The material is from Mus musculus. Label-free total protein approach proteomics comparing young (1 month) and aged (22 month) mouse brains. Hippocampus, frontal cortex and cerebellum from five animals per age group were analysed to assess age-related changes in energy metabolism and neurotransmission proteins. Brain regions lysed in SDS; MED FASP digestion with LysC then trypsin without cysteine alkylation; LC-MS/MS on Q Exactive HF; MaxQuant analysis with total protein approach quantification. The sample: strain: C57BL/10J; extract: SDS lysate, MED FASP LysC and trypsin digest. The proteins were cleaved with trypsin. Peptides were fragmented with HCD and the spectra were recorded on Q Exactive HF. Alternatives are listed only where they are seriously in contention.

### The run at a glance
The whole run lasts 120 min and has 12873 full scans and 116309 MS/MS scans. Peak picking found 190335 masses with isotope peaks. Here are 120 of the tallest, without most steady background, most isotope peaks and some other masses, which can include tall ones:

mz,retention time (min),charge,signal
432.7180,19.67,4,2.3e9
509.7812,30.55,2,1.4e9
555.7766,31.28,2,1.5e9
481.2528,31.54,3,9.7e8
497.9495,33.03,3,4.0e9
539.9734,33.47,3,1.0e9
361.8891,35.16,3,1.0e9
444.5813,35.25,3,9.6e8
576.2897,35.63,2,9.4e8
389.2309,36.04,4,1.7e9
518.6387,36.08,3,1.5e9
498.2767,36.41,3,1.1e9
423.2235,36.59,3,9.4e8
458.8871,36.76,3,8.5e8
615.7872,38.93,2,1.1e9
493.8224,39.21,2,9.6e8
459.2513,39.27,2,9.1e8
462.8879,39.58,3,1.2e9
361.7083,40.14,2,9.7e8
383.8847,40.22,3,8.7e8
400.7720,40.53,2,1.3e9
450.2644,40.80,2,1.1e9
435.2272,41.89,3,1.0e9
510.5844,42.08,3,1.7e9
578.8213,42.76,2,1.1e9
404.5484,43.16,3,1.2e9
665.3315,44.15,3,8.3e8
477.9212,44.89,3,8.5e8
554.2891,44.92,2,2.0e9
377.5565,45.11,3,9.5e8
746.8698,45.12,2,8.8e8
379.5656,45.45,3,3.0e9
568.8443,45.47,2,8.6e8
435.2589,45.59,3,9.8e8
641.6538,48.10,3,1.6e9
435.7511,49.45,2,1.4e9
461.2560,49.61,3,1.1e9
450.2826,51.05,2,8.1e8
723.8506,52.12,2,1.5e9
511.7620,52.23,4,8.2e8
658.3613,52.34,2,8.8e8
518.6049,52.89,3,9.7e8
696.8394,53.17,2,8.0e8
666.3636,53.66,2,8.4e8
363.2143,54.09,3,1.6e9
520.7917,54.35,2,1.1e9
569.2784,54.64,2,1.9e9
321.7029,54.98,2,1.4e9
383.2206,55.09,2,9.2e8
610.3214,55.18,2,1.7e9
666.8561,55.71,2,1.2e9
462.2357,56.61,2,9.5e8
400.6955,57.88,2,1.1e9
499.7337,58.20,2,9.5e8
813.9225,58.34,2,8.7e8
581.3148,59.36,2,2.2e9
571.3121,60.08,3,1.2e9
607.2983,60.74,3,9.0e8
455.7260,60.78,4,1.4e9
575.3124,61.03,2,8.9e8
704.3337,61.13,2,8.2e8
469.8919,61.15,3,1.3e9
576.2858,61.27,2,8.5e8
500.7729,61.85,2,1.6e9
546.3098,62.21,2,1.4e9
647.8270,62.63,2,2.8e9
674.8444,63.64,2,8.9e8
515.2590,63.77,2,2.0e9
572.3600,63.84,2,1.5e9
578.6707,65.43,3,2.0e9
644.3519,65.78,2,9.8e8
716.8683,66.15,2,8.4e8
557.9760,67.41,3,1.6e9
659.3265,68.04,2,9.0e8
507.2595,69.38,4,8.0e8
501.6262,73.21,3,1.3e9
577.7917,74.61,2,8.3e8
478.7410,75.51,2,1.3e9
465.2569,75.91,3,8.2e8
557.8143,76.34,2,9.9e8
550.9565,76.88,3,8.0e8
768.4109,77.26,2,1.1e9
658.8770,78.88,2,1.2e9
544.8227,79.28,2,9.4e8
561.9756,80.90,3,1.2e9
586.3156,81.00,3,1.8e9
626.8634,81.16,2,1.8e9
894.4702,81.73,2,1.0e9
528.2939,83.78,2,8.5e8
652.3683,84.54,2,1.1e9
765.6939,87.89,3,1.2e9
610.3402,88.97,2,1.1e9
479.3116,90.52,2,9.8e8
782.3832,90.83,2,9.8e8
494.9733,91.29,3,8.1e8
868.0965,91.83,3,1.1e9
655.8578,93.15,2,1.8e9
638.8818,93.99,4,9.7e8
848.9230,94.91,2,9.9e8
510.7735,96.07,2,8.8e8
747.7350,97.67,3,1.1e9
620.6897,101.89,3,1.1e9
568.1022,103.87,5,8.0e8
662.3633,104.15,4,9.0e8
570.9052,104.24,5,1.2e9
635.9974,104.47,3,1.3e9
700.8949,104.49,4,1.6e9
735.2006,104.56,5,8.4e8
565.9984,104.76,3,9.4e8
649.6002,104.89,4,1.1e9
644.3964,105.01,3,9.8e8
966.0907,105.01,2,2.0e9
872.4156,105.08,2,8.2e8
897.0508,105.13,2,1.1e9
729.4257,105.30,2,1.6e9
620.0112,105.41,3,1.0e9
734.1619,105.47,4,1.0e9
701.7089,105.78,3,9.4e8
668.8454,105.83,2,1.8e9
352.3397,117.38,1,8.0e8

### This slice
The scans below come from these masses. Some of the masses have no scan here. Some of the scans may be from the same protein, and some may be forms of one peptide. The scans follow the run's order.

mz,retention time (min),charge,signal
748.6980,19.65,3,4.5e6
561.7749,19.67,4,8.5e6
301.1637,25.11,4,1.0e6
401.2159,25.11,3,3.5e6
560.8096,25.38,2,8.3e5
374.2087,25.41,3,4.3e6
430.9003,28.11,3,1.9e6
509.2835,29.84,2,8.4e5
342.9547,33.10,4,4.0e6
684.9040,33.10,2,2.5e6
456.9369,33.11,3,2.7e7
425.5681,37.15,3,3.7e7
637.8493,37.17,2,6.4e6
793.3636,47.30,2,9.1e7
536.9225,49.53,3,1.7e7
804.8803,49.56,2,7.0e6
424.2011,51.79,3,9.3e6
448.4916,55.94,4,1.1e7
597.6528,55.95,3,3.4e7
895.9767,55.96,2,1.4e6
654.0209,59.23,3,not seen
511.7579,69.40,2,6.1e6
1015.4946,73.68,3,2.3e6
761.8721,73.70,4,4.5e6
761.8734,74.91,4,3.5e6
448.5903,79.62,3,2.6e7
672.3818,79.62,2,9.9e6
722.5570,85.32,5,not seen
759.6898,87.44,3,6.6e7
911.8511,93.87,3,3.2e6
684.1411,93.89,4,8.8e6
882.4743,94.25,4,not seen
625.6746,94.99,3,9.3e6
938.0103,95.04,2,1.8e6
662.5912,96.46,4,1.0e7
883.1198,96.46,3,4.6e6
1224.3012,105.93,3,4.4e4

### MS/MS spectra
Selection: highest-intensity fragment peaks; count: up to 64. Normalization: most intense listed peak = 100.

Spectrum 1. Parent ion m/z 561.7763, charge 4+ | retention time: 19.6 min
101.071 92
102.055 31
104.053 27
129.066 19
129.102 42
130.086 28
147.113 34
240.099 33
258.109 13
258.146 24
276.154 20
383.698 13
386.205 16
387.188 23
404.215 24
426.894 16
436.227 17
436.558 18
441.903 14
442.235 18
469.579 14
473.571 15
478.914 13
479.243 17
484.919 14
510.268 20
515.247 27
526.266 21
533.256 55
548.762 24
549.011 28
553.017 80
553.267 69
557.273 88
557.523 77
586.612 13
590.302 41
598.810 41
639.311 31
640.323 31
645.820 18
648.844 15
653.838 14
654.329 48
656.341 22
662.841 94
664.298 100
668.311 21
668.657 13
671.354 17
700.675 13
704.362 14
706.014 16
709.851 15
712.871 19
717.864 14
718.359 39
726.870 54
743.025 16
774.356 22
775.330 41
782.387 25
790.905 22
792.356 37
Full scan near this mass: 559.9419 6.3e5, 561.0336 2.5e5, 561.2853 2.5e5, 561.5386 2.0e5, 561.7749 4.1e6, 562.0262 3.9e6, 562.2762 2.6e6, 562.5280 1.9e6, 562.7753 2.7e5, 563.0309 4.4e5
Identified fragments: y1 +K at 147.113, y2 +E at 276.154, y3 +Q at 404.215, y4 +E at 533.256, y5 +M at 664.298, y6 +Q at 792.356, y15^3+ at 668.311, y16^3+ +L at 706.014, b5 at 656.341, b9^2+ at 598.810, b10^2+ +Q at 662.841, b10^3+ at 442.235, b11^2+ +Q at 726.870, b11^3+ at 484.919, b12^2+ +Q at 790.905, y1-18 at 129.102, y1-17 at 130.086, y2-18 at 258.146, y3-18 at 386.205, y3-17 at 387.188, y4-18 at 515.247, y6-18 at 774.356, y6-17 at 775.330, b4-17 at 510.268, b5-17 at 639.311, b6-18^2+ at 383.698, b8-17^2+ at 526.266, b9-17^2+ at 590.302, b10-18^2+ at 653.838, b10-17^2+ at 654.329, b11-18^2+ at 717.864, b11-17^2+ at 718.359, b12-17^2+ at 782.387, a1 at 101.071, precursor-18^4+ at 557.273, precursor-17^4+ at 557.523, int. EQ-18 at 240.099, int. EQ at 258.109, imm E at 102.055, imm M at 104.053
Peptide call: QLREEQQRQQQQMEQEK - 0.99

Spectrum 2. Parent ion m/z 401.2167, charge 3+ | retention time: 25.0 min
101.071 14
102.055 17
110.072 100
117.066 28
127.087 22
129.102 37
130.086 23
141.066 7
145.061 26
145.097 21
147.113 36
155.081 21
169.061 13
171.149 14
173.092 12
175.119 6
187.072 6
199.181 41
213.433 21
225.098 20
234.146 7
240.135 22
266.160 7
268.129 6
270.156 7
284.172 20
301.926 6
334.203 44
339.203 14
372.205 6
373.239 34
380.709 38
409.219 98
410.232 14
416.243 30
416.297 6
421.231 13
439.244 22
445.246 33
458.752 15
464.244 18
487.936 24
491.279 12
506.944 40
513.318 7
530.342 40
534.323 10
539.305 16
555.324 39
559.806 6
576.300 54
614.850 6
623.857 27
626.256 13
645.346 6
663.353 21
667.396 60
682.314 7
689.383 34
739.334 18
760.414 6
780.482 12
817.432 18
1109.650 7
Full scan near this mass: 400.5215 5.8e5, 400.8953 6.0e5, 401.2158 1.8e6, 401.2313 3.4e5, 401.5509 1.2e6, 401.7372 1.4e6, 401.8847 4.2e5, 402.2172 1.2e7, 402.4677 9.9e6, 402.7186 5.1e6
Identified fragments: y1 +K at 147.113, y2 +H at 284.172, y3 +H at 421.231, y5 +EL at 663.353, y6 +P at 760.414, y6^2+ at 380.709, y7 +G at 817.432, y7^2+ at 409.219, y8^2+ +V at 458.752, b2 +EG at 187.072, y1-18 at 129.102, y1-17 at 130.086, y2-18 at 266.160, y5-18 at 645.346, b2-18 at 169.061, b3-18 at 268.129, a1 at 102.055, imm H at 110.072
Peptide call: EGVVGPELHHK - 0.99
Probable second peptide in the scan: SGGASHSELIHNLRK, 4+, precursor 402.22. Ions: b2 at 145.061, y3 at 416.297, y4 at 530.342, y5 at 667.396, y6 at 780.482, y9 at 1109.650

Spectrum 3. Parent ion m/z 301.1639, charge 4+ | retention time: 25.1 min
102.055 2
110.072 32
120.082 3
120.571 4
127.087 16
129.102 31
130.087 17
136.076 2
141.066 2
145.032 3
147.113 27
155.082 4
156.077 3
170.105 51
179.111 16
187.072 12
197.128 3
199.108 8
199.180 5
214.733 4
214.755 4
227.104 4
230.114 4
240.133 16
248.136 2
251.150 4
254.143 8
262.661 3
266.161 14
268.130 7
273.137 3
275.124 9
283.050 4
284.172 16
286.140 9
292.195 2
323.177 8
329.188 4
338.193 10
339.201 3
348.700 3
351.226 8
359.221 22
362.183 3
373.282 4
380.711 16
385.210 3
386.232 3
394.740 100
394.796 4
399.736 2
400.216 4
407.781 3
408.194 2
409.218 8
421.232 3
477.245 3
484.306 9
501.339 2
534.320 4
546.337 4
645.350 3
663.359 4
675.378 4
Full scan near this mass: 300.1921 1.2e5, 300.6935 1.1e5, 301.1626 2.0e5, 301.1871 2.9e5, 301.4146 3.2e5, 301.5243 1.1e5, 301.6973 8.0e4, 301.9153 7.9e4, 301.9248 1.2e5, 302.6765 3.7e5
The same neutral mass as scan 2, at another charge and at about the same time. Shared peaks include that scan's b2, y1, y2, y3, y5, y6^2+ and y7^2+.
Identified fragments: y1 +K at 147.113, y2 +H at 284.172, y3 +H at 421.232, y4 +L at 534.320, y5 +E at 663.359, y6^2+ +P at 380.711, y6^3+ at 254.143, y7^2+ +G at 409.218, y9^3+ +VV at 339.201, b2 +EG at 187.072, b3 +V at 286.140, b4 +V at 385.210, y1-18 at 129.102, y1-17 at 130.087, y2-18 at 266.161, y5-18 at 645.350, y5-18^2+ at 323.177, y7-18^2+ at 400.216, b3-18 at 268.130, a1 at 102.055, int. PELH at 477.245, imm H at 110.072
Peptide call: EGVVGPELHHK - 0.99

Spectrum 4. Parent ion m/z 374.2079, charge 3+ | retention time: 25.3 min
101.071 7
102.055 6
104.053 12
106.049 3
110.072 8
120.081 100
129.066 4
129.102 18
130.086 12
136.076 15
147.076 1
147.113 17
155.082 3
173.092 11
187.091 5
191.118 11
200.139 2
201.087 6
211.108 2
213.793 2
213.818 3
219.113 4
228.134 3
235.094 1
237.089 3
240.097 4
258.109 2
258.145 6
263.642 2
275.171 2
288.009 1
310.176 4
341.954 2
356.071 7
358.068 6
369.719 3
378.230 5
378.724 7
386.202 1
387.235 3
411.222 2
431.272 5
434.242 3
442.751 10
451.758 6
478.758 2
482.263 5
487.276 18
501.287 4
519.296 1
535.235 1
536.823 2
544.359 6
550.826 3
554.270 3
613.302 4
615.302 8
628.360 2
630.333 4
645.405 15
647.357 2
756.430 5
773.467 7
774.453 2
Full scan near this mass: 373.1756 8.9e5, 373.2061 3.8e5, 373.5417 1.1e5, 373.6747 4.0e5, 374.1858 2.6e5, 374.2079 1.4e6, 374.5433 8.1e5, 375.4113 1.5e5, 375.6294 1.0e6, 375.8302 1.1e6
Identified fragments: y1 +K at 147.113, y2 +Q at 275.171, y3 +R at 431.272, y4 +L at 544.359, y5 +T at 645.405, y6 +Q at 773.467, y6^2+ at 387.235, y7^2+ +E at 451.758, y8^2+ +A at 487.276, b2 +FA at 219.113, y1-18 at 129.102, y1-17 at 130.086, y2-17 at 258.145, y6-17 at 756.430, y6-18^2+ at 378.230, y6-17^2+ at 378.724, y7-18^2+ at 442.751, a2 at 191.118, int. AE-28 at 173.092, int. AE at 201.087, int. EQ-18 at 240.097, int. EQ at 258.109, imm Q at 101.071, imm E at 102.055, imm F at 120.081
Peptide call: FAEQTLRQK - 0.99

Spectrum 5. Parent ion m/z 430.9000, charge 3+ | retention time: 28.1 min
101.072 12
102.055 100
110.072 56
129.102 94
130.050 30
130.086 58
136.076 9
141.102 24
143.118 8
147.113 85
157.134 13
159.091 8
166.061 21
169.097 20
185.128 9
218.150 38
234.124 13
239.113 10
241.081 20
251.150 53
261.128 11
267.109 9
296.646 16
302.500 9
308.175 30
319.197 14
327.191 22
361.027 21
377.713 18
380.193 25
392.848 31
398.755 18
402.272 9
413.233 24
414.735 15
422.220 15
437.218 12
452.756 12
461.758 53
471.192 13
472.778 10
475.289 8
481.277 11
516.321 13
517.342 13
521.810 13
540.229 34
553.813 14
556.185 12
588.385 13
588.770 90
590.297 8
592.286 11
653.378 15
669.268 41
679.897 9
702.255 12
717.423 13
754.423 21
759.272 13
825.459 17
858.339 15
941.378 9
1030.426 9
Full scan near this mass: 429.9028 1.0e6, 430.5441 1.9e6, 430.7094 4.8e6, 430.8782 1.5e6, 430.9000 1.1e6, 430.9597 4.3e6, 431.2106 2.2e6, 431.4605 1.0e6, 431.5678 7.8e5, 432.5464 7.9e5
Identified fragments: y1 +K at 147.113, y4 +TRL at 517.342, y5 +A at 588.385, y6 +E at 717.423, y8^2+ +VQ at 472.778, y1-18 at 129.102, y1-17 at 130.086, y7-17^2+ at 414.735, imm Q at 101.072, imm E at 102.055
Peptide call: M(+15.99)QAVQEATRLK - 0.90
Probable second peptide in the scan: IHEGCEEPATHNALAK, 4+, precursor 430.71. Ions: y2 at 218.150, b2 at 251.150, b3 at 380.193, y4 at 402.272, b6 at 669.268, y7 at 754.423, y8 at 825.459

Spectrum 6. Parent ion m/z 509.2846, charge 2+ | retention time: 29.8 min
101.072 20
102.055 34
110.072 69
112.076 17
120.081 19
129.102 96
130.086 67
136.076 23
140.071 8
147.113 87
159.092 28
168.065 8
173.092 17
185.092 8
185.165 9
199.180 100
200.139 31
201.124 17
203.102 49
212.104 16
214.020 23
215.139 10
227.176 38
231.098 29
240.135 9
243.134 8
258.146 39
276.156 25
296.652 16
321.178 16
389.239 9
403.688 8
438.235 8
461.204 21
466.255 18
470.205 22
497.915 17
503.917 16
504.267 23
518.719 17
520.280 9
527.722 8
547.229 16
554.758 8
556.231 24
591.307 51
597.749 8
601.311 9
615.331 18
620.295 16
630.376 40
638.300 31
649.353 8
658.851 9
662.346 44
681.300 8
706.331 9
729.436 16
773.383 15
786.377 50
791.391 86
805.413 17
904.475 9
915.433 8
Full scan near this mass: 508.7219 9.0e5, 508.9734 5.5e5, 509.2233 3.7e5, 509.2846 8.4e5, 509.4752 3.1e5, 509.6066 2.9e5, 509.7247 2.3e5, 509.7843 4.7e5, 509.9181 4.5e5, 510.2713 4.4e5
Identified fragments: y1 +K at 147.113, y3 +SS at 321.178, y6 +AAQ at 591.307, y7 +A at 662.346, y8 +E at 791.391, y9 +L at 904.475, b2 +LL at 227.176, y1-18 at 129.102, y1-17 at 130.086, y8-18 at 773.383, a2 at 199.180, imm Q at 101.072, imm E at 102.055
Peptide call: LLEAAAQSSK - 0.99
Probable second peptide in the scan: EAGRSHWDDGTNDSDLEK, 4+, precursor 508.72. Ions: y2 at 276.156, y3 at 389.239, y4 at 504.267, b6 at 638.300, y6 at 706.331

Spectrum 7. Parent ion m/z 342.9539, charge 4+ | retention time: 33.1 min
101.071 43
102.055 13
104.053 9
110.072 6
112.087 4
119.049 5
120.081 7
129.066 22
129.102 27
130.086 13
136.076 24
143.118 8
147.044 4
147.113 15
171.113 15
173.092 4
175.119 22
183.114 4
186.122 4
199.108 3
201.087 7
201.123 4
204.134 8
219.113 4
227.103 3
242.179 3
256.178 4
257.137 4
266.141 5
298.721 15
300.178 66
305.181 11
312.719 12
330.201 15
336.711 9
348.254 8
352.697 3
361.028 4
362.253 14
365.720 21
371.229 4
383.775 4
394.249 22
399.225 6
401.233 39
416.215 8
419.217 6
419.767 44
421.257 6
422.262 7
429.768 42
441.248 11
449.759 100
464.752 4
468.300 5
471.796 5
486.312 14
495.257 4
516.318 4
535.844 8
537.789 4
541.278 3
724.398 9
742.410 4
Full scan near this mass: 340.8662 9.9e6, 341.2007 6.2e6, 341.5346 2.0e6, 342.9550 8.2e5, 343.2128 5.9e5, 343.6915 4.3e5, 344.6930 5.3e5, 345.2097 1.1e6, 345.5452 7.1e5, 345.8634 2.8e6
Identified fragments: y1 +K at 147.113, y2 +G at 204.134, y3 +T at 305.181, y5^2+ +PE at 266.141, b4^2+ at 256.178, b5^2+ +I at 312.719, b6^2+ +V at 362.253, b7^2+ +D at 419.767, y1-18 at 129.102, y1-17 at 130.086, y2-18 at 186.122, y4-18 at 416.215, y5-18^2+ at 257.137, imm E at 102.055, imm R-17 at 112.087
Peptide call: RRVVIVDPETGK - 0.99

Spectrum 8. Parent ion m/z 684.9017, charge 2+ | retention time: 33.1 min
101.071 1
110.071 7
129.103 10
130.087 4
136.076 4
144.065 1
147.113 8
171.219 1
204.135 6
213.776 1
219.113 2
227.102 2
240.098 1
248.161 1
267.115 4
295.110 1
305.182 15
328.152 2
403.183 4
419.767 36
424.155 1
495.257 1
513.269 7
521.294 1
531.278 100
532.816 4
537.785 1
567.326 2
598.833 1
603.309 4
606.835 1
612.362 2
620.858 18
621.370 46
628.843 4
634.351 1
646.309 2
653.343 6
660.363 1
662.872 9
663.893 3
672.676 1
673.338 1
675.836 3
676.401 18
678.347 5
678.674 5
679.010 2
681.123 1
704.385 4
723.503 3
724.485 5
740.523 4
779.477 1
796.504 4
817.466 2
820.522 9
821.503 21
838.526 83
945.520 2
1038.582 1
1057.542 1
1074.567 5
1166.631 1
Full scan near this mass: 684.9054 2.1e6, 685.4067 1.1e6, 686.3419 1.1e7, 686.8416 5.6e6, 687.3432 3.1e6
Same neutral mass as scan 7, in a different charge state and at about the same time. Shared peaks include scan 7's b7^2+, y1, y2 and y3.
Identified fragments: y1 +K at 147.113, y2 +G at 204.135, y3 +T at 305.182, y5 +PE at 531.278, y6 +D at 646.309, b6 at 723.503, b7 +D at 838.526, b7^2+ at 419.767, b9^2+ +PE at 532.816, y1-18 at 129.103, y1-17 at 130.087, y5-18 at 513.269, y10-18 at 1038.582, b7-18 at 820.522, b7-17 at 821.503, int. PE at 227.102, int. PET at 328.152
Peptide call: RRVVIVDPETGK - 0.90

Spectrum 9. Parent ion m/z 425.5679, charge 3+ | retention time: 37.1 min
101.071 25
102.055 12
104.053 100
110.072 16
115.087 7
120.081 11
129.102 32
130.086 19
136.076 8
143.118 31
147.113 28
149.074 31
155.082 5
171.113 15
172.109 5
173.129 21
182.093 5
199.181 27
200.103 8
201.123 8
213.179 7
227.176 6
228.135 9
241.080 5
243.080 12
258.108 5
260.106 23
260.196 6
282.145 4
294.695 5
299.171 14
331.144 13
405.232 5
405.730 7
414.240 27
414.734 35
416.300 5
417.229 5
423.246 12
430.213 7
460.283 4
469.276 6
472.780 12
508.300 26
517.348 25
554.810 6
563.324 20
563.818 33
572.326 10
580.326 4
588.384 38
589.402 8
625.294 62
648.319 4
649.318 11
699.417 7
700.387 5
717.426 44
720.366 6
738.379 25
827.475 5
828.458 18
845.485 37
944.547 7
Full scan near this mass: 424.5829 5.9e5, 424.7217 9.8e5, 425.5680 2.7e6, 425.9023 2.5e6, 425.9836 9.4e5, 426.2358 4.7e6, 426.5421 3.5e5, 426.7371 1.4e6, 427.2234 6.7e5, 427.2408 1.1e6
Against scan 5, the neutral mass is about 16.00 Da lighter. Shared peaks include scan 5's y1, y4, y5, y6 and y8^2+.
Identified fragments: y1 +K at 147.113, y2 +L at 260.196, y3 +R at 416.300, y4 +T at 517.348, y5 +A at 588.384, y5^2+ at 294.695, y6 +E at 717.426, y7 +Q at 845.485, y7^2+ at 423.246, y8 +V at 944.547, y8^2+ at 472.780, y9^2+ +A at 508.300, y10^2+ +Q at 572.326, b2 +MQ at 260.106, b3 +A at 331.144, b4 +V at 430.213, y1-18 at 129.102, y1-17 at 130.086, y6-18 at 699.417, y7-18 at 827.475, y7-17 at 828.458, y7-18^2+ at 414.240, y7-17^2+ at 414.734, y10-18^2+ at 563.324, y10-17^2+ at 563.818, b2-17 at 243.080, int. AV-28 at 143.118, int. AV at 171.113, int. QA-28 at 172.109, int. QA at 200.103, int. VQ at 228.135, int. QE at 258.108, int. QAV at 299.171, imm Q at 101.071, imm E at 102.055, imm M at 104.053
Peptide call: MQAVQEATRLK - 0.99

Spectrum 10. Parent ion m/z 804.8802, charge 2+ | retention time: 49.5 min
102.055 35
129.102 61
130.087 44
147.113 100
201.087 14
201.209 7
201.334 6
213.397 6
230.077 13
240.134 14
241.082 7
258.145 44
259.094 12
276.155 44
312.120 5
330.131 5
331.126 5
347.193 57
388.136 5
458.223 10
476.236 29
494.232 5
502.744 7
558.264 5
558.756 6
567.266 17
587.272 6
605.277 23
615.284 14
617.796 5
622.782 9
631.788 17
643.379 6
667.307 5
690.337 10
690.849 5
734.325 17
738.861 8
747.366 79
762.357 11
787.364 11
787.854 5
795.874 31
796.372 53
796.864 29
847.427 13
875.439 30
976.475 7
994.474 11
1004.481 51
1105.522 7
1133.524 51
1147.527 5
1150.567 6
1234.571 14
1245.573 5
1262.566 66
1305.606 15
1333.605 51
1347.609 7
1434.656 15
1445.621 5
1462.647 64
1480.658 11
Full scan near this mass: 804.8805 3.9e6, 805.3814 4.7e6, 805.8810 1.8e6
Identified fragments: y1 +K at 147.113, y2 +E at 276.155, y3 +A at 347.193, y4 +E at 476.236, y5 +E at 605.277, y6 +E at 734.325, y8 +FL at 994.474, y9 +R at 1150.567, y12^2+ +NTQ at 747.366, b2 +DN at 230.077, b3 +T at 331.126, b5 +QR at 615.284, b6 +F at 762.357, b7 +L at 875.439, b8 +E at 1004.481, b8^2+ at 502.744, b9 +E at 1133.524, b9^2+ at 567.266, b10 +E at 1262.566, b10^2+ at 631.788, b11 +A at 1333.605, b11^2+ at 667.307, b12 +E at 1462.647, y1-18 at 129.102, y1-17 at 130.087, y2-18 at 258.145, y4-18 at 458.223, y5-18 at 587.272, b8-17^2+ at 494.232, b9-18^2+ at 558.264, b9-17^2+ at 558.756, b10-18^2+ at 622.782, b12-17 at 1445.621, a9 at 1105.522, a10 at 1234.571, a11 at 1305.606, a12 at 1434.656, precursor-18^2+ at 795.874, precursor-17^2+ at 796.372, int. EA at 201.087, int. EE-18 at 241.082, int. EE at 259.094, int. EEA-18 at 312.120, int. EEA at 330.131, int. EEE at 388.136, imm E at 102.055
Peptide call: DNTQRFLEEEAEK - 0.99

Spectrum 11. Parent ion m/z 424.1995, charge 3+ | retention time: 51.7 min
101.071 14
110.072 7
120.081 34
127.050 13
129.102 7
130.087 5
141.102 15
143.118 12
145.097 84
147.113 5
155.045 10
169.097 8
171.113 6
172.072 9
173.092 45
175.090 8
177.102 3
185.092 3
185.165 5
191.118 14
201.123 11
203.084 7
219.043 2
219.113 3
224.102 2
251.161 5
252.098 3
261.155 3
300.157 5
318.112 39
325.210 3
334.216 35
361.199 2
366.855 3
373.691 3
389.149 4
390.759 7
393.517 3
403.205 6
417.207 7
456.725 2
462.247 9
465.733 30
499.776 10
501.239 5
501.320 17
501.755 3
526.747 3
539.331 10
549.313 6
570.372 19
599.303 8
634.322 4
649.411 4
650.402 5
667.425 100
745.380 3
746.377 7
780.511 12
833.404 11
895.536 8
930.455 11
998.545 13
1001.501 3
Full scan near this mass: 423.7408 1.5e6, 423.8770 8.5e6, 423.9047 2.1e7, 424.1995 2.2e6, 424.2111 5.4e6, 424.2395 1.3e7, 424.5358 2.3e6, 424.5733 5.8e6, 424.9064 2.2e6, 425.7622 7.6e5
Identified fragments: y1 +K at 147.113, y4 +PRT at 501.320, y4^2+ at 251.161, y6 +ED at 745.380, y9^2+ +CGF at 526.747, b2 +AF at 219.113, y1-18 at 129.102, y1-17 at 130.087, a2 at 191.118, imm F at 120.081
Peptide call: AFCGFEDPRTK - 0.85; none of these - 0.15
Probable second peptide in the scan: GNPAPSFHWTR, 3+, precursor 423.88. Ions: b2 at 172.072, y3 at 462.247, y4 at 599.303, y5 at 746.377, y6 at 833.404, y7 at 930.455, y8 at 1001.501

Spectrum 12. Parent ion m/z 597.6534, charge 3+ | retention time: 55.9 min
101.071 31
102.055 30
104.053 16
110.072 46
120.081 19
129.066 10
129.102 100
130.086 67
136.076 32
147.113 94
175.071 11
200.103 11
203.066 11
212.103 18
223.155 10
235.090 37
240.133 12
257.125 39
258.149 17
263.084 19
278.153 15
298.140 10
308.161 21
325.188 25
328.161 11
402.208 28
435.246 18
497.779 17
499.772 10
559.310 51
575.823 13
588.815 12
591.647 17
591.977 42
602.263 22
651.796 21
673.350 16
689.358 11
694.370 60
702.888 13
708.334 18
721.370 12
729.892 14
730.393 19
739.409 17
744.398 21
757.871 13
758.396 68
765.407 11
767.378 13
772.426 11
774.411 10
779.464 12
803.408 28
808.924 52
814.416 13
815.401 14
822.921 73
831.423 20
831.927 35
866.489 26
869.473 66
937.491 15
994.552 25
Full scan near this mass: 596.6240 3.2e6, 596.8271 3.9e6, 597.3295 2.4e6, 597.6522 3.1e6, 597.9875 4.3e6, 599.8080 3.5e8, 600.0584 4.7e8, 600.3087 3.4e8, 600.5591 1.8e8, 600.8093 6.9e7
Identified fragments: y1 +K at 147.113, y13^3+ at 559.310, b2 +DS at 203.066, b8^2+ at 499.772, b11^2+ +FIE at 694.370, b12^2+ +Q at 758.396, b13^2+ +E at 822.921, y1-18 at 129.102, y1-17 at 130.086, y10-17^2+ at 673.350, y11-17^2+ at 729.892, b3-18 at 298.140, a2 at 175.071, precursor-18^3+ at 591.647, precursor-17^3+ at 591.977, imm Q at 101.071, imm E at 102.055, imm F at 120.081, y11-17^2+ isotope at 730.393
Peptide call: DSLLQRERFIEQEK - 0.90

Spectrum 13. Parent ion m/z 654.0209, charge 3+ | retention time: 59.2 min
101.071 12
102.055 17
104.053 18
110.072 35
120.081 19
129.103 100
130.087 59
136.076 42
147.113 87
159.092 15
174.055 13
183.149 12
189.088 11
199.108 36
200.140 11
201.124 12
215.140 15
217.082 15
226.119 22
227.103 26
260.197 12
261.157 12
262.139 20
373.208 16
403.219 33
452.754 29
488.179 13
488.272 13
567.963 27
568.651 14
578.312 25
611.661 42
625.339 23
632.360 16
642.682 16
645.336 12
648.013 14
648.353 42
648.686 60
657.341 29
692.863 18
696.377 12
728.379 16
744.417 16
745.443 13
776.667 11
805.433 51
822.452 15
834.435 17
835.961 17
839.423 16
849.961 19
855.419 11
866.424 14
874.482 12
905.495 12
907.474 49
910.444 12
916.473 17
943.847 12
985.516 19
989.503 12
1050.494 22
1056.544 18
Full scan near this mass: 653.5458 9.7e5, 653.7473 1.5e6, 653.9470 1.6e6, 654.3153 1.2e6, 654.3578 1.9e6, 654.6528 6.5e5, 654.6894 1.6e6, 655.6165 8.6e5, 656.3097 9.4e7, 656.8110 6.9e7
Identified fragments: y1 +K at 147.113, y2 +D at 262.139, y7 at 822.452, y8 +Y at 985.516, y9 +A at 1056.544, y10^2+ +V at 578.312, b7 at 805.433, b7^2+ at 403.219, b8^2+ +V at 452.754, b9^2+ +A at 488.272, b15^2+ at 849.961, b16^2+ +D at 907.474, y1-18 at 129.103, y1-17 at 130.087, precursor-18^3+ at 648.013, precursor-17^3+ at 648.353, imm H at 110.072, imm Y at 136.076, precursor-17^3+ isotope at 648.686
Peptide call: SHRVPLDVAYARGYLDK - 0.90

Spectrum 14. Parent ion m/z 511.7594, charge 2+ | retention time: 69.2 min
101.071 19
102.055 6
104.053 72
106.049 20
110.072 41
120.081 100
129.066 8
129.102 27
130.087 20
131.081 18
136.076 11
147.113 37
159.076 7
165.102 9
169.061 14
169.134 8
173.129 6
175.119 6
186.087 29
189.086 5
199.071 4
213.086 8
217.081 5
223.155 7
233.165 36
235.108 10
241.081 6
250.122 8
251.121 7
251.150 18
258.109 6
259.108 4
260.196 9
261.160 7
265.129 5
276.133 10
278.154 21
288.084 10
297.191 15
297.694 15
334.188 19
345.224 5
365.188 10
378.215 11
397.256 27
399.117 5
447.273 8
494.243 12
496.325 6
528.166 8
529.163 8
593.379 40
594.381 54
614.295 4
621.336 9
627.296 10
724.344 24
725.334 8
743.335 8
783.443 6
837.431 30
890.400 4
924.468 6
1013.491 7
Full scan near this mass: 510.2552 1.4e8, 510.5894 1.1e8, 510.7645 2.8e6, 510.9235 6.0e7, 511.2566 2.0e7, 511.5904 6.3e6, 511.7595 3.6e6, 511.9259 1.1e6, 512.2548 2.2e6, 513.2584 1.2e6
Identified fragments: y1 +R at 175.119, y3 +GL at 345.224, y5 +FE at 621.336, y6 +C at 724.344, y7 +L at 837.431, b2 +GQ at 186.087, b2-17 at 169.061, imm Q at 101.071, imm E at 102.055, imm F at 120.081
Peptide call: GQLCFEGLR - 0.98

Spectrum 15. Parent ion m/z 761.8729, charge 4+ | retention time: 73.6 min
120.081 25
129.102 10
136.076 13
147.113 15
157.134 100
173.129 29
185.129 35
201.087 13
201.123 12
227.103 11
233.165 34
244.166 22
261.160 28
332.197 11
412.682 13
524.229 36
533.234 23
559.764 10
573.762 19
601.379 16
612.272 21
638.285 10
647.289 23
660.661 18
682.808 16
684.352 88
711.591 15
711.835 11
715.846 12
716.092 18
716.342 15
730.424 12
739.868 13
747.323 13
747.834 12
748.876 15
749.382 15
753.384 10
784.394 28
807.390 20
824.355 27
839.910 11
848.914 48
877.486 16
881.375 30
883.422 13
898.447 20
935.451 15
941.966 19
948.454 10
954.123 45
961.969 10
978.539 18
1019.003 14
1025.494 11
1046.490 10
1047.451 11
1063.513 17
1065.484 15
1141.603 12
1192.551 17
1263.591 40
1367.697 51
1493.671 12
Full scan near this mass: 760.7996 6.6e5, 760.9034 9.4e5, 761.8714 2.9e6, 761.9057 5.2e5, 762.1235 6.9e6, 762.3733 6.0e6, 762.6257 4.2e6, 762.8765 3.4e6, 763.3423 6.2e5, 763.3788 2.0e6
Identified fragments: y1 +K at 147.113, y5 at 601.379, y6 +E at 730.424, y7 +F at 877.486, y8 +T at 978.539, y9 +Y at 1141.603, y11 +PE at 1367.697, y11^2+ at 684.352, y12^2+ +E at 748.876, y13^2+ +A at 784.394, y14^2+ +E at 848.914, y15^2+ +V at 898.447, y16^2+ +S at 941.966, y17^3+ +P at 660.661, y18^2+ +G at 1019.003, y24^3+ at 883.422, y26^3+ +PN(+0.98) at 954.123, b2 +AL at 185.129, b11 at 1065.484, y1-18 at 129.102, y12-18^2+ at 739.868, y14-18^2+ at 839.910, a2 at 157.134, int. EA at 201.087, int. EP at 227.103, int. PN(+0.98)GRDA at 612.272, int. PEYTF at 638.285, imm F at 120.081, imm Y at 136.076, y12^2+ isotope at 749.382
Peptide call: ALPN(+0.98)GRDAPDGPSVEAEPEYTFEGLRQK - 0.85; none of these - 0.15

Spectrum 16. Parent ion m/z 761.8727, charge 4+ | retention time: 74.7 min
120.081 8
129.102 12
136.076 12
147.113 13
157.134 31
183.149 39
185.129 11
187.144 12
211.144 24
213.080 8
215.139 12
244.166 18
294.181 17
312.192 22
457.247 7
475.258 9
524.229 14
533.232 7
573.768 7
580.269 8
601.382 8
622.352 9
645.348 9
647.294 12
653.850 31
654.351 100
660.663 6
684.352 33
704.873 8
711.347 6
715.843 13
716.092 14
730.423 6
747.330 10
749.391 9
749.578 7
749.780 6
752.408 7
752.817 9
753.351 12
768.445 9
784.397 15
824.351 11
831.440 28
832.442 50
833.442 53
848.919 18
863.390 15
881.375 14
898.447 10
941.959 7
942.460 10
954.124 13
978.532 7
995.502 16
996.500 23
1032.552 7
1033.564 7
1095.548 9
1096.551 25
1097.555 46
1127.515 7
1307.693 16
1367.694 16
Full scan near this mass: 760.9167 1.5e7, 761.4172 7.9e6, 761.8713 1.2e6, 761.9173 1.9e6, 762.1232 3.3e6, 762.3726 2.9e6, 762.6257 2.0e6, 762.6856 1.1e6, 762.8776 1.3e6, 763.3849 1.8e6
The same precursor as scan 15. Recurring here: scan 15's y11, y11^2+, y13^2+, y14^2+, y15^2+, y16^2+, y17^3+ and y26^3+.
Identified fragments: y1 +K at 147.113, y5 at 601.382, y6 +E at 730.423, y8 +TF at 978.532, y11 +PEY at 1367.694, y11^2+ at 684.352, y13^2+ +AE at 784.397, y14^2+ +E at 848.919, y15^2+ +V at 898.447, y16^2+ +S at 941.959, y17^3+ +P at 660.663, y26^3+ at 954.124, y26^4+ at 715.843, b2 +AL at 185.129, y1-18 at 129.102, a2 at 157.134, imm F at 120.081, imm Y at 136.076, y26^4+ isotope at 716.092, y16^2+ isotope at 942.460
Peptide call: ALPN(+0.98)GRDAPDGPSVEAEPEYTFEGLRQK - 0.70; none of these - 0.30

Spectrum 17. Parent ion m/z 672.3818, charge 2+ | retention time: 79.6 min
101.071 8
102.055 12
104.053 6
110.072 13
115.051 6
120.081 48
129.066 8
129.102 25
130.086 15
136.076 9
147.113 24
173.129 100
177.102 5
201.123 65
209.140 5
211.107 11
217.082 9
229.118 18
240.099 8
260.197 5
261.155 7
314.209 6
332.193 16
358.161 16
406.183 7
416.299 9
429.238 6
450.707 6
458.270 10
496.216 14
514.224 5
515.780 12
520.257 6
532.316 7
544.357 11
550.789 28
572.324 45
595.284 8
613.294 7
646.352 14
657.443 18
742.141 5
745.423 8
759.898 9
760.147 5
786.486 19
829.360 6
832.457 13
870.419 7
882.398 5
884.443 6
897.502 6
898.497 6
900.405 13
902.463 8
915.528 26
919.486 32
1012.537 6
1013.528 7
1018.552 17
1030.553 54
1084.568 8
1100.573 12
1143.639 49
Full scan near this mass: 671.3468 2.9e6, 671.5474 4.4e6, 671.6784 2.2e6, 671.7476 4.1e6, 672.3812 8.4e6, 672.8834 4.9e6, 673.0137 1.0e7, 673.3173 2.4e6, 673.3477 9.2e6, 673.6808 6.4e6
Identified fragments: y1 +K at 147.113, y2 +L at 260.197, y3 +R at 416.299, y4 +Q at 544.357, y5 +L at 657.443, y6 +E at 786.486, y7 +E at 915.528, y7^2+ at 458.270, y8 +D at 1030.553, y8^2+ at 515.780, y9 +L at 1143.639, y9^2+ at 572.324, b2 +SI at 201.123, b3 +L at 314.209, b4 +D at 429.238, b9 at 1084.568, y1-18 at 129.102, y1-17 at 130.086, y7-17 at 898.497, y8-18 at 1012.537, y8-17 at 1013.528, a2 at 173.129, int. LD at 229.118, int. LDE at 358.161, imm Q at 101.071, imm E at 102.055
Peptide call: SILDEELQRLK - 0.99
Probable second peptide in the scan: EQANAVSEAVVSSVNTVANK, 3+, precursor 673.01. Ions: y2 at 261.155, y3 at 332.193, b5 at 514.224, b6 at 613.294, y6 at 646.352, y7 at 745.423, y8 at 832.457, b9 at 900.405, y9 at 919.486, y10 at 1018.552

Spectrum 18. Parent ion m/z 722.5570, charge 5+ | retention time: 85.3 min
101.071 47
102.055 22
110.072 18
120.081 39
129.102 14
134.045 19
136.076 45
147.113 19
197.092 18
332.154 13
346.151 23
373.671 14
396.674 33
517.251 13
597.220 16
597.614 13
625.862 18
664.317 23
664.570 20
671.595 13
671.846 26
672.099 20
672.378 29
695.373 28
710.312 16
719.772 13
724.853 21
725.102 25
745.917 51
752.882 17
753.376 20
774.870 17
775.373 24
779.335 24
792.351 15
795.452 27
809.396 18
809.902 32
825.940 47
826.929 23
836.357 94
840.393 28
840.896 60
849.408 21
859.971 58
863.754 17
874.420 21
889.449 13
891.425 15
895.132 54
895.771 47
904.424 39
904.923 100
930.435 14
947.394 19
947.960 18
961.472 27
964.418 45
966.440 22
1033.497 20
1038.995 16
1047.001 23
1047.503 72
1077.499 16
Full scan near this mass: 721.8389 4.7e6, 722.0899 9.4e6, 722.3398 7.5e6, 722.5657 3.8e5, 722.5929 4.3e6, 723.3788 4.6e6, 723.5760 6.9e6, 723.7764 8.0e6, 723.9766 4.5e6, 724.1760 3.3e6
Identified fragments: y1 +K at 147.113, y10^2+ at 625.862, y14^2+ at 825.940, y23^3+ at 895.132, b5 at 597.220, b6 +L at 710.312, y1-18 at 129.102, b7-18 at 779.335, imm Q at 101.071, imm E at 102.055, imm H at 110.072, imm Y at 136.076
Peptide call: DTHDQLSEPSEVRSYVDPSTDERLSYTQLLK - 0.60; none of these - 0.40

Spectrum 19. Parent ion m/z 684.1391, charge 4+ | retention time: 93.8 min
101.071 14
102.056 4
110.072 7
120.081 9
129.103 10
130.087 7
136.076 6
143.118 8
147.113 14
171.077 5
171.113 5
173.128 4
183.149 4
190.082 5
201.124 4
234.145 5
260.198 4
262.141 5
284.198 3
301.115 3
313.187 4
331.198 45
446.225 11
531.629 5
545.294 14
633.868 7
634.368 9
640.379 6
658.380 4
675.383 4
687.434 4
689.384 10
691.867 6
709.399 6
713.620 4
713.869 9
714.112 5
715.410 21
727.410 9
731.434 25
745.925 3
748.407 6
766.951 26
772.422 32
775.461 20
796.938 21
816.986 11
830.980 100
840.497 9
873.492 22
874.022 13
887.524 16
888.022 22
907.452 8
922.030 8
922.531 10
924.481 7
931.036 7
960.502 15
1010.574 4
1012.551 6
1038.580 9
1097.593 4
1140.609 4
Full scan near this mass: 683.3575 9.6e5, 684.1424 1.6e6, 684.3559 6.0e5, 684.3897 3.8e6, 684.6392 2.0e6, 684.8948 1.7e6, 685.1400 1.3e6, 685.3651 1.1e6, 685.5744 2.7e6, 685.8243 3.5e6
Identified fragments: y1 +K at 147.113, y2 +S at 234.145, y3 +P at 331.198, y4 +D at 446.225, y5 +V at 545.294, y6 +I at 658.380, y8 +GG at 772.422, y10 +ST at 960.502, b2 +GL at 171.113, b3 +I at 284.198, b13^2+ at 731.434, b14^2+ +A at 766.951, b15^2+ +Q at 830.980, b16^2+ +L at 887.524, b17^2+ +S at 931.036, b20^2+ +TGG at 1038.580, y1-18 at 129.103, y1-17 at 130.087, y3-18 at 313.187, b17-18^2+ at 922.030, b17-17^2+ at 922.531, a2 at 143.118, int. LS-28 at 173.128, int. LS at 201.124, imm Q at 101.071, imm E at 102.056, b16^2+ isotope at 888.022
Peptide call: GLIPREQGLRLLDAQLSTGGIVDPSK - 0.99

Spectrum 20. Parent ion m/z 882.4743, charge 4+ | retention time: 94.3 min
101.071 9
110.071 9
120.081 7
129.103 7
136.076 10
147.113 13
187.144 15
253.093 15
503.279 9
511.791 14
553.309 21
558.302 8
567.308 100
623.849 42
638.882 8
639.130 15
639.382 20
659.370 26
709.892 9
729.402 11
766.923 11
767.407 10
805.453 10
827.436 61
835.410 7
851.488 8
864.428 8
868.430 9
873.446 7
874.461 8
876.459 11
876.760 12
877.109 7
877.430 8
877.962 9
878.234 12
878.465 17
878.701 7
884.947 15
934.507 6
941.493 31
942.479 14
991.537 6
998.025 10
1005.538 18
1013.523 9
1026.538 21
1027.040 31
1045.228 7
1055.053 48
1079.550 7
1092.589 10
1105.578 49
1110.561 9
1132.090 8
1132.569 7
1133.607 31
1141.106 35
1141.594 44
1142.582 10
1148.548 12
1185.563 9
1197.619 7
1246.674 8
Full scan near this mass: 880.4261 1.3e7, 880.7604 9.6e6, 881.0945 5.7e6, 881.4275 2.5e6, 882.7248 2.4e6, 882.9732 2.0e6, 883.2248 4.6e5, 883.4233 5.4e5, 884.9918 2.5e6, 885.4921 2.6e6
Identified fragments: y1 +K at 147.113, y14^2+ at 827.436, y15^2+ +D at 884.947, y16^2+ +I at 941.493, y17^2+ +I at 998.025, y18^2+ +G at 1026.538, y19^2+ +G at 1055.053, y20^2+ +T at 1105.578, y21^2+ +A at 1141.106, y22^2+ +I at 1197.619, b2 +DH at 253.093, b8 at 934.507, b9 +A at 1005.538, b9^2+ at 503.279, b10 +Q at 1133.607, b10^2+ at 567.308, b11 +I at 1246.674, b11^2+ at 623.849, b12^2+ +A at 659.370, b13^2+ +T at 709.892, b15^2+ +GG at 766.923, y1-18 at 129.103, y21-18^2+ at 1132.090, y21-17^2+ at 1132.569, b10-18^2+ at 558.302, b14-18^2+ at 729.402, precursor-18^4+ at 877.962, imm Q at 101.071, imm H at 110.071, imm Y at 136.076, y18^2+ isotope at 1027.040
Peptide call: DHGIRLLEAQIATGGIIDPEESHRLPVEVAYK - 0.90

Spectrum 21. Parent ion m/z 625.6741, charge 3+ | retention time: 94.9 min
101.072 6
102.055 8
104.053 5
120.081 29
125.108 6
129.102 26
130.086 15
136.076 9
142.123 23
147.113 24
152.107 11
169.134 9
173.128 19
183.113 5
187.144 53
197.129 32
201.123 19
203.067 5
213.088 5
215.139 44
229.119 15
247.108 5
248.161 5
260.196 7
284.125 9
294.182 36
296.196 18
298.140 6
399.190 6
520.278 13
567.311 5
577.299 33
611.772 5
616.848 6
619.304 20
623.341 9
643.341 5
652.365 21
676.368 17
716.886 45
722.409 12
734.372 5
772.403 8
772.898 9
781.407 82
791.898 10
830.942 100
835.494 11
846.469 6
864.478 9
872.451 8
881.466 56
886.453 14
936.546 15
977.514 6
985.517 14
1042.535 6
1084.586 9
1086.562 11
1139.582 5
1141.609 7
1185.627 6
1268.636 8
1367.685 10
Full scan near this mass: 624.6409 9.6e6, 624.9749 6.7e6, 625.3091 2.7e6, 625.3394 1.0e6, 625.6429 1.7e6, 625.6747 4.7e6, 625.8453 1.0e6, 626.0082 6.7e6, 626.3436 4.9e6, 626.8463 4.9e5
Identified fragments: y1 +K at 147.113, y2 +F at 294.182, y4 +PE at 520.278, y5 +G at 577.299, y6 +V at 676.368, y8 +GI at 846.469, y9 +M at 977.514, y10^2+ +R at 567.311, y11^2+ +V at 616.848, y12^2+ +A at 652.365, y13^2+ +E at 716.886, y14^2+ +E at 781.407, y15^2+ +V at 830.942, y16^2+ +T at 881.466, b2 +LT at 215.139, b10 at 1086.562, y1-18 at 129.102, y1-17 at 130.086, y14-18^2+ at 772.403, y14-17^2+ at 772.898, b2-18 at 197.129, b3-18 at 296.196, a2 at 187.144, int. TV-28 at 173.128, int. TV-18 at 183.113, int. TV at 201.123, int. VE at 229.119, int. GPE at 284.125, imm E at 102.055, imm M at 104.053, imm F at 120.081
Peptide call: LTVEEAVRMGIVGPEFK - 0.99

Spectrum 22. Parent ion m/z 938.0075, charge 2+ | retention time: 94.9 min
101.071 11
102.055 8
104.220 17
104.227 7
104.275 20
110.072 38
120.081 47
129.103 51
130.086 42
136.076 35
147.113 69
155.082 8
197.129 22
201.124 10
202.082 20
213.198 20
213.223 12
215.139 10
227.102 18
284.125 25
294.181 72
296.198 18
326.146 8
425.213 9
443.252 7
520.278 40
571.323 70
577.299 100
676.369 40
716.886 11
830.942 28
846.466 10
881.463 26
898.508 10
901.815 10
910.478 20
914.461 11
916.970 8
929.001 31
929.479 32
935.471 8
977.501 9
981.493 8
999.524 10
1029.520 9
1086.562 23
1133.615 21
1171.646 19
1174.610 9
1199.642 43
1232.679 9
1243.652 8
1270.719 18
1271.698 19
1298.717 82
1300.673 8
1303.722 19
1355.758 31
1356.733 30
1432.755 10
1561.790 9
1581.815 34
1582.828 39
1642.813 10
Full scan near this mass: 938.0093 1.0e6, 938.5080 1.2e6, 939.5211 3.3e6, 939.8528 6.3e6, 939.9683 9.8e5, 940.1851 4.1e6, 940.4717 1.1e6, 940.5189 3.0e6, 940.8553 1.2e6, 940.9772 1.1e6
The same neutral mass as scan 21, at another charge and at about the same time. Recurring here: that scan's y4, y5, y6, y8, y9, y13^2+, y15^2+ and y16^2+.
Identified fragments: y1 +K at 147.113, y2 +F at 294.181, y4 +PE at 520.278, y5 +G at 577.299, y6 +V at 676.369, y8 +GI at 846.466, y9 +M at 977.501, y10 +R at 1133.615, y11 +V at 1232.679, y12 +A at 1303.722, y13 +E at 1432.755, y13^2+ at 716.886, y14 +E at 1561.790, y15^2+ +V at 830.942, y16^2+ +T at 881.463, b2 +LT at 215.139, b4 +VE at 443.252, b8 at 898.508, b10 +MG at 1086.562, b11 +I at 1199.642, b12 +V at 1298.717, b15 +GPE at 1581.815, y1-18 at 129.103, y1-17 at 130.086, b2-18 at 197.129, b3-18 at 296.198, a11 at 1171.646, a12 at 1270.719, precursor-18^2+ at 929.001, int. GP at 155.082, int. TV at 201.124, int. PE at 227.102, int. GPE at 284.125, imm E at 102.055, imm F at 120.081, b15 isotope at 1582.828
Peptide call: LTVEEAVRMGIVGPEFK - 0.99

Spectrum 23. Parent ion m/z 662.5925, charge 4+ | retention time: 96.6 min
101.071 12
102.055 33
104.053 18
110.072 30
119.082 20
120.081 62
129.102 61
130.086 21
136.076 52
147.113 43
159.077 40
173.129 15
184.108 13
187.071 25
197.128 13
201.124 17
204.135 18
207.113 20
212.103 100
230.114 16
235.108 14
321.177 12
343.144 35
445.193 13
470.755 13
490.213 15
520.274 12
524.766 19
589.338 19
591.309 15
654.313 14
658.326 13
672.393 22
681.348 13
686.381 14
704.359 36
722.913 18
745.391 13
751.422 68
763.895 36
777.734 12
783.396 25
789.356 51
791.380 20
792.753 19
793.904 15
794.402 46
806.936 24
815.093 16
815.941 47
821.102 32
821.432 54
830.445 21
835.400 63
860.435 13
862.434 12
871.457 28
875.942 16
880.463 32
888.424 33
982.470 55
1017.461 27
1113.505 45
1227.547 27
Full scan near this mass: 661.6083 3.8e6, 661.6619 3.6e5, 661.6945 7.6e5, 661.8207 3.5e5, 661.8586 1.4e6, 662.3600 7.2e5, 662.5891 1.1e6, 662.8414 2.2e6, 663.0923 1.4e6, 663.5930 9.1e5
Relative to scan 6, the neutral mass is about 1629.79 Da heavier. Recurring here: scan 6's y1, y3 and y6.
Identified fragments: y1 +K at 147.113, y3 +SS at 321.177, y5 +AQ at 520.274, y6 +A at 591.309, y13^2+ at 672.393, y14^2+ +T at 722.913, y15^2+ +G at 751.422, y16^2+ +E at 815.941, y17^2+ +E at 880.463, y22^3+ at 783.396, y23^3+ +L at 821.102, b2 +DA at 187.071, b7 at 789.356, b8 +V at 888.424, b9 +E at 1017.461, y1-18 at 129.102, y1-17 at 130.086, y16-18^2+ at 806.936, y17-18^2+ at 871.457, a2 at 159.077, a8 at 860.435, imm Q at 101.071, imm E at 102.055, imm M at 104.053, y23^3+ isotope at 821.432
Peptide call: DALDRSMVEEGTGLRLLEAAAQSSK - 0.99

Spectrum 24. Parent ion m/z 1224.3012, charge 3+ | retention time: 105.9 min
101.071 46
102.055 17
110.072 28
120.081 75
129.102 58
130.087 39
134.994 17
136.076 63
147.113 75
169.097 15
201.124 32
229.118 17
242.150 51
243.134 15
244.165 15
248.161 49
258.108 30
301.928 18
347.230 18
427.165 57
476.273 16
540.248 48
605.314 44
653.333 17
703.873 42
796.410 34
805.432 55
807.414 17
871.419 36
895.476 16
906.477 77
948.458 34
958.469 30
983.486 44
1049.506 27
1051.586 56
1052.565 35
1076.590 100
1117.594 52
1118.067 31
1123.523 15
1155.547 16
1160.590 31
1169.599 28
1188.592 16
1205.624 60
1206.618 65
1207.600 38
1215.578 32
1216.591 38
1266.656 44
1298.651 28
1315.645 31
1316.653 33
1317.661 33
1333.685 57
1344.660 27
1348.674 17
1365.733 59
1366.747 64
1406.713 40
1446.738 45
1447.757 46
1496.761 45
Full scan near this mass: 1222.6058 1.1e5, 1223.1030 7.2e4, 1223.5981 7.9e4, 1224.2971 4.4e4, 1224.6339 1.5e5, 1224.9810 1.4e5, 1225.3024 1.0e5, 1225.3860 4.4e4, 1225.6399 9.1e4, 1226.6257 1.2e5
Identified fragments: y1 +K at 147.113, y2 +T at 248.161, y3 +V at 347.230, y4 +E at 476.273, y5 +E at 605.314, y7 +SI at 805.432, y8 +T at 906.477, y10 +GL at 1076.590, y11 +E at 1205.624, y12 +Q at 1333.685, b7 at 796.410, b8 +V at 895.476, b9 +R at 1051.586, b11 +SQ at 1266.656, b12 +V at 1365.733, b13 +M at 1496.761, b21^2+ at 1169.599, y1-18 at 129.102, y1-17 at 130.087, y11-17 at 1188.592, y12-17 at 1316.653, b17-17^2+ at 948.458, b18-18^2+ at 983.486, b21-18^2+ at 1160.590, b24-18^2+ at 1317.661, int. TV at 201.124, int. VE at 229.118, int. LQ at 242.150, int. EL at 243.134, int. QE at 258.108, imm Q at 101.071, imm E at 102.055, y11 isotope at 1206.618, b12 isotope at 1366.747
Peptide call: (-17.03)-QITVEELVRSQVMDEATALQLQEGLTSIEEVTK - 0.99

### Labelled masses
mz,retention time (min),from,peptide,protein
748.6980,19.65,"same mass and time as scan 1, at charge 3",QLREEQQRQQQQMEQEK,Plec
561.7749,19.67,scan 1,QLREEQQRQQQQMEQEK,Plec
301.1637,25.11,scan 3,EGVVGPELHHK,Plec
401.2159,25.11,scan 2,EGVVGPELHHK,Plec
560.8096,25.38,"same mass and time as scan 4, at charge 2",FAEQTLRQK,Plec
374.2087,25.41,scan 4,FAEQTLRQK,Plec
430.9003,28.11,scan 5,M(+15.99)QAVQEATRLK,Plec
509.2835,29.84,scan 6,LLEAAAQSSK,Plec
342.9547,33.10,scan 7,RRVVIVDPETGK,Plec
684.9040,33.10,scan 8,RRVVIVDPETGK,Plec
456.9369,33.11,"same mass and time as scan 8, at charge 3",RRVVIVDPETGK,Plec
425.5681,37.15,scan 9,MQAVQEATRLK,Plec
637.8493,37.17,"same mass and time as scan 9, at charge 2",MQAVQEATRLK,Plec
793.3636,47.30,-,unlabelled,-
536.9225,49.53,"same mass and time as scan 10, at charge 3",DNTQRFLEEEAEK,Plec
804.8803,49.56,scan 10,DNTQRFLEEEAEK,Plec
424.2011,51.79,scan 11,AFCGFEDPRTK,Plec
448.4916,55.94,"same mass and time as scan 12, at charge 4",DSLLQRERFIEQEK,Plec
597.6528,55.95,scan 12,DSLLQRERFIEQEK,Plec
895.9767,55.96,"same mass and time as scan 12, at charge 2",DSLLQRERFIEQEK,Plec
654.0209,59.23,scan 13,SHRVPLDVAYARGYLDK,Plec
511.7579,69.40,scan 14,GQLCFEGLR,Plec
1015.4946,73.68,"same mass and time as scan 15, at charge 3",ALPN(+0.98)GRDAPDGPSVEAEPEYTFEGLRQK,Plec
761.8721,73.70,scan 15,ALPN(+0.98)GRDAPDGPSVEAEPEYTFEGLRQK,Plec
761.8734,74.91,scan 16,ALPN(+0.98)GRDAPDGPSVEAEPEYTFEGLRQK (uncertain),"Plec, if the peptide is right"
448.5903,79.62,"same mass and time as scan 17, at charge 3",SILDEELQRLK,Plec
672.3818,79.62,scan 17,SILDEELQRLK,Plec
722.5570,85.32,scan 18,DTHDQLSEPSEVRSYVDPSTDERLSYTQLLK (uncertain),"Plec, if the peptide is right"
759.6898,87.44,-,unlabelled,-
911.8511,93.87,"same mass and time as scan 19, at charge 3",GLIPREQGLRLLDAQLSTGGIVDPSK,Plec
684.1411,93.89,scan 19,GLIPREQGLRLLDAQLSTGGIVDPSK,Plec
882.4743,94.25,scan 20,DHGIRLLEAQIATGGIIDPEESHRLPVEVAYK,Plec
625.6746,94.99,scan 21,LTVEEAVRMGIVGPEFK,Plec
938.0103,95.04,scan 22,LTVEEAVRMGIVGPEFK,Plec
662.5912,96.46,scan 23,DALDRSMVEEGTGLRLLEAAAQSSK,Plec
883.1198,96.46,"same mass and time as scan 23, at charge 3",DALDRSMVEEGTGLRLLEAAAQSSK,Plec
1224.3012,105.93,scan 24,(-17.03)-QITVEELVRSQVMDEATALQLQEGLTSIEEVTK,Plec

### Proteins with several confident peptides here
- Scans 1, 2, 3, 4, 5, 6, 7, 8, 9, 10, 11, 12, 13, 14, 15, 17, 19, 20, 21, 22, 23 and 24: 18 peptides of Plectin (Plec, Q9QXS1). These scans cover residues 2318-2326, 2348-2358, 2405-2417, 2461-2471, 2645-2658, 2674-2690, 2769-2796, 2900-2910, 3114-3122, 3267-3309, 4035-4067, 4129-4145, 4181-4212, 4283-4294, 4499-4509 and 4592-4616 of its 4691 residues. Scans 16 and 18 may belong here too.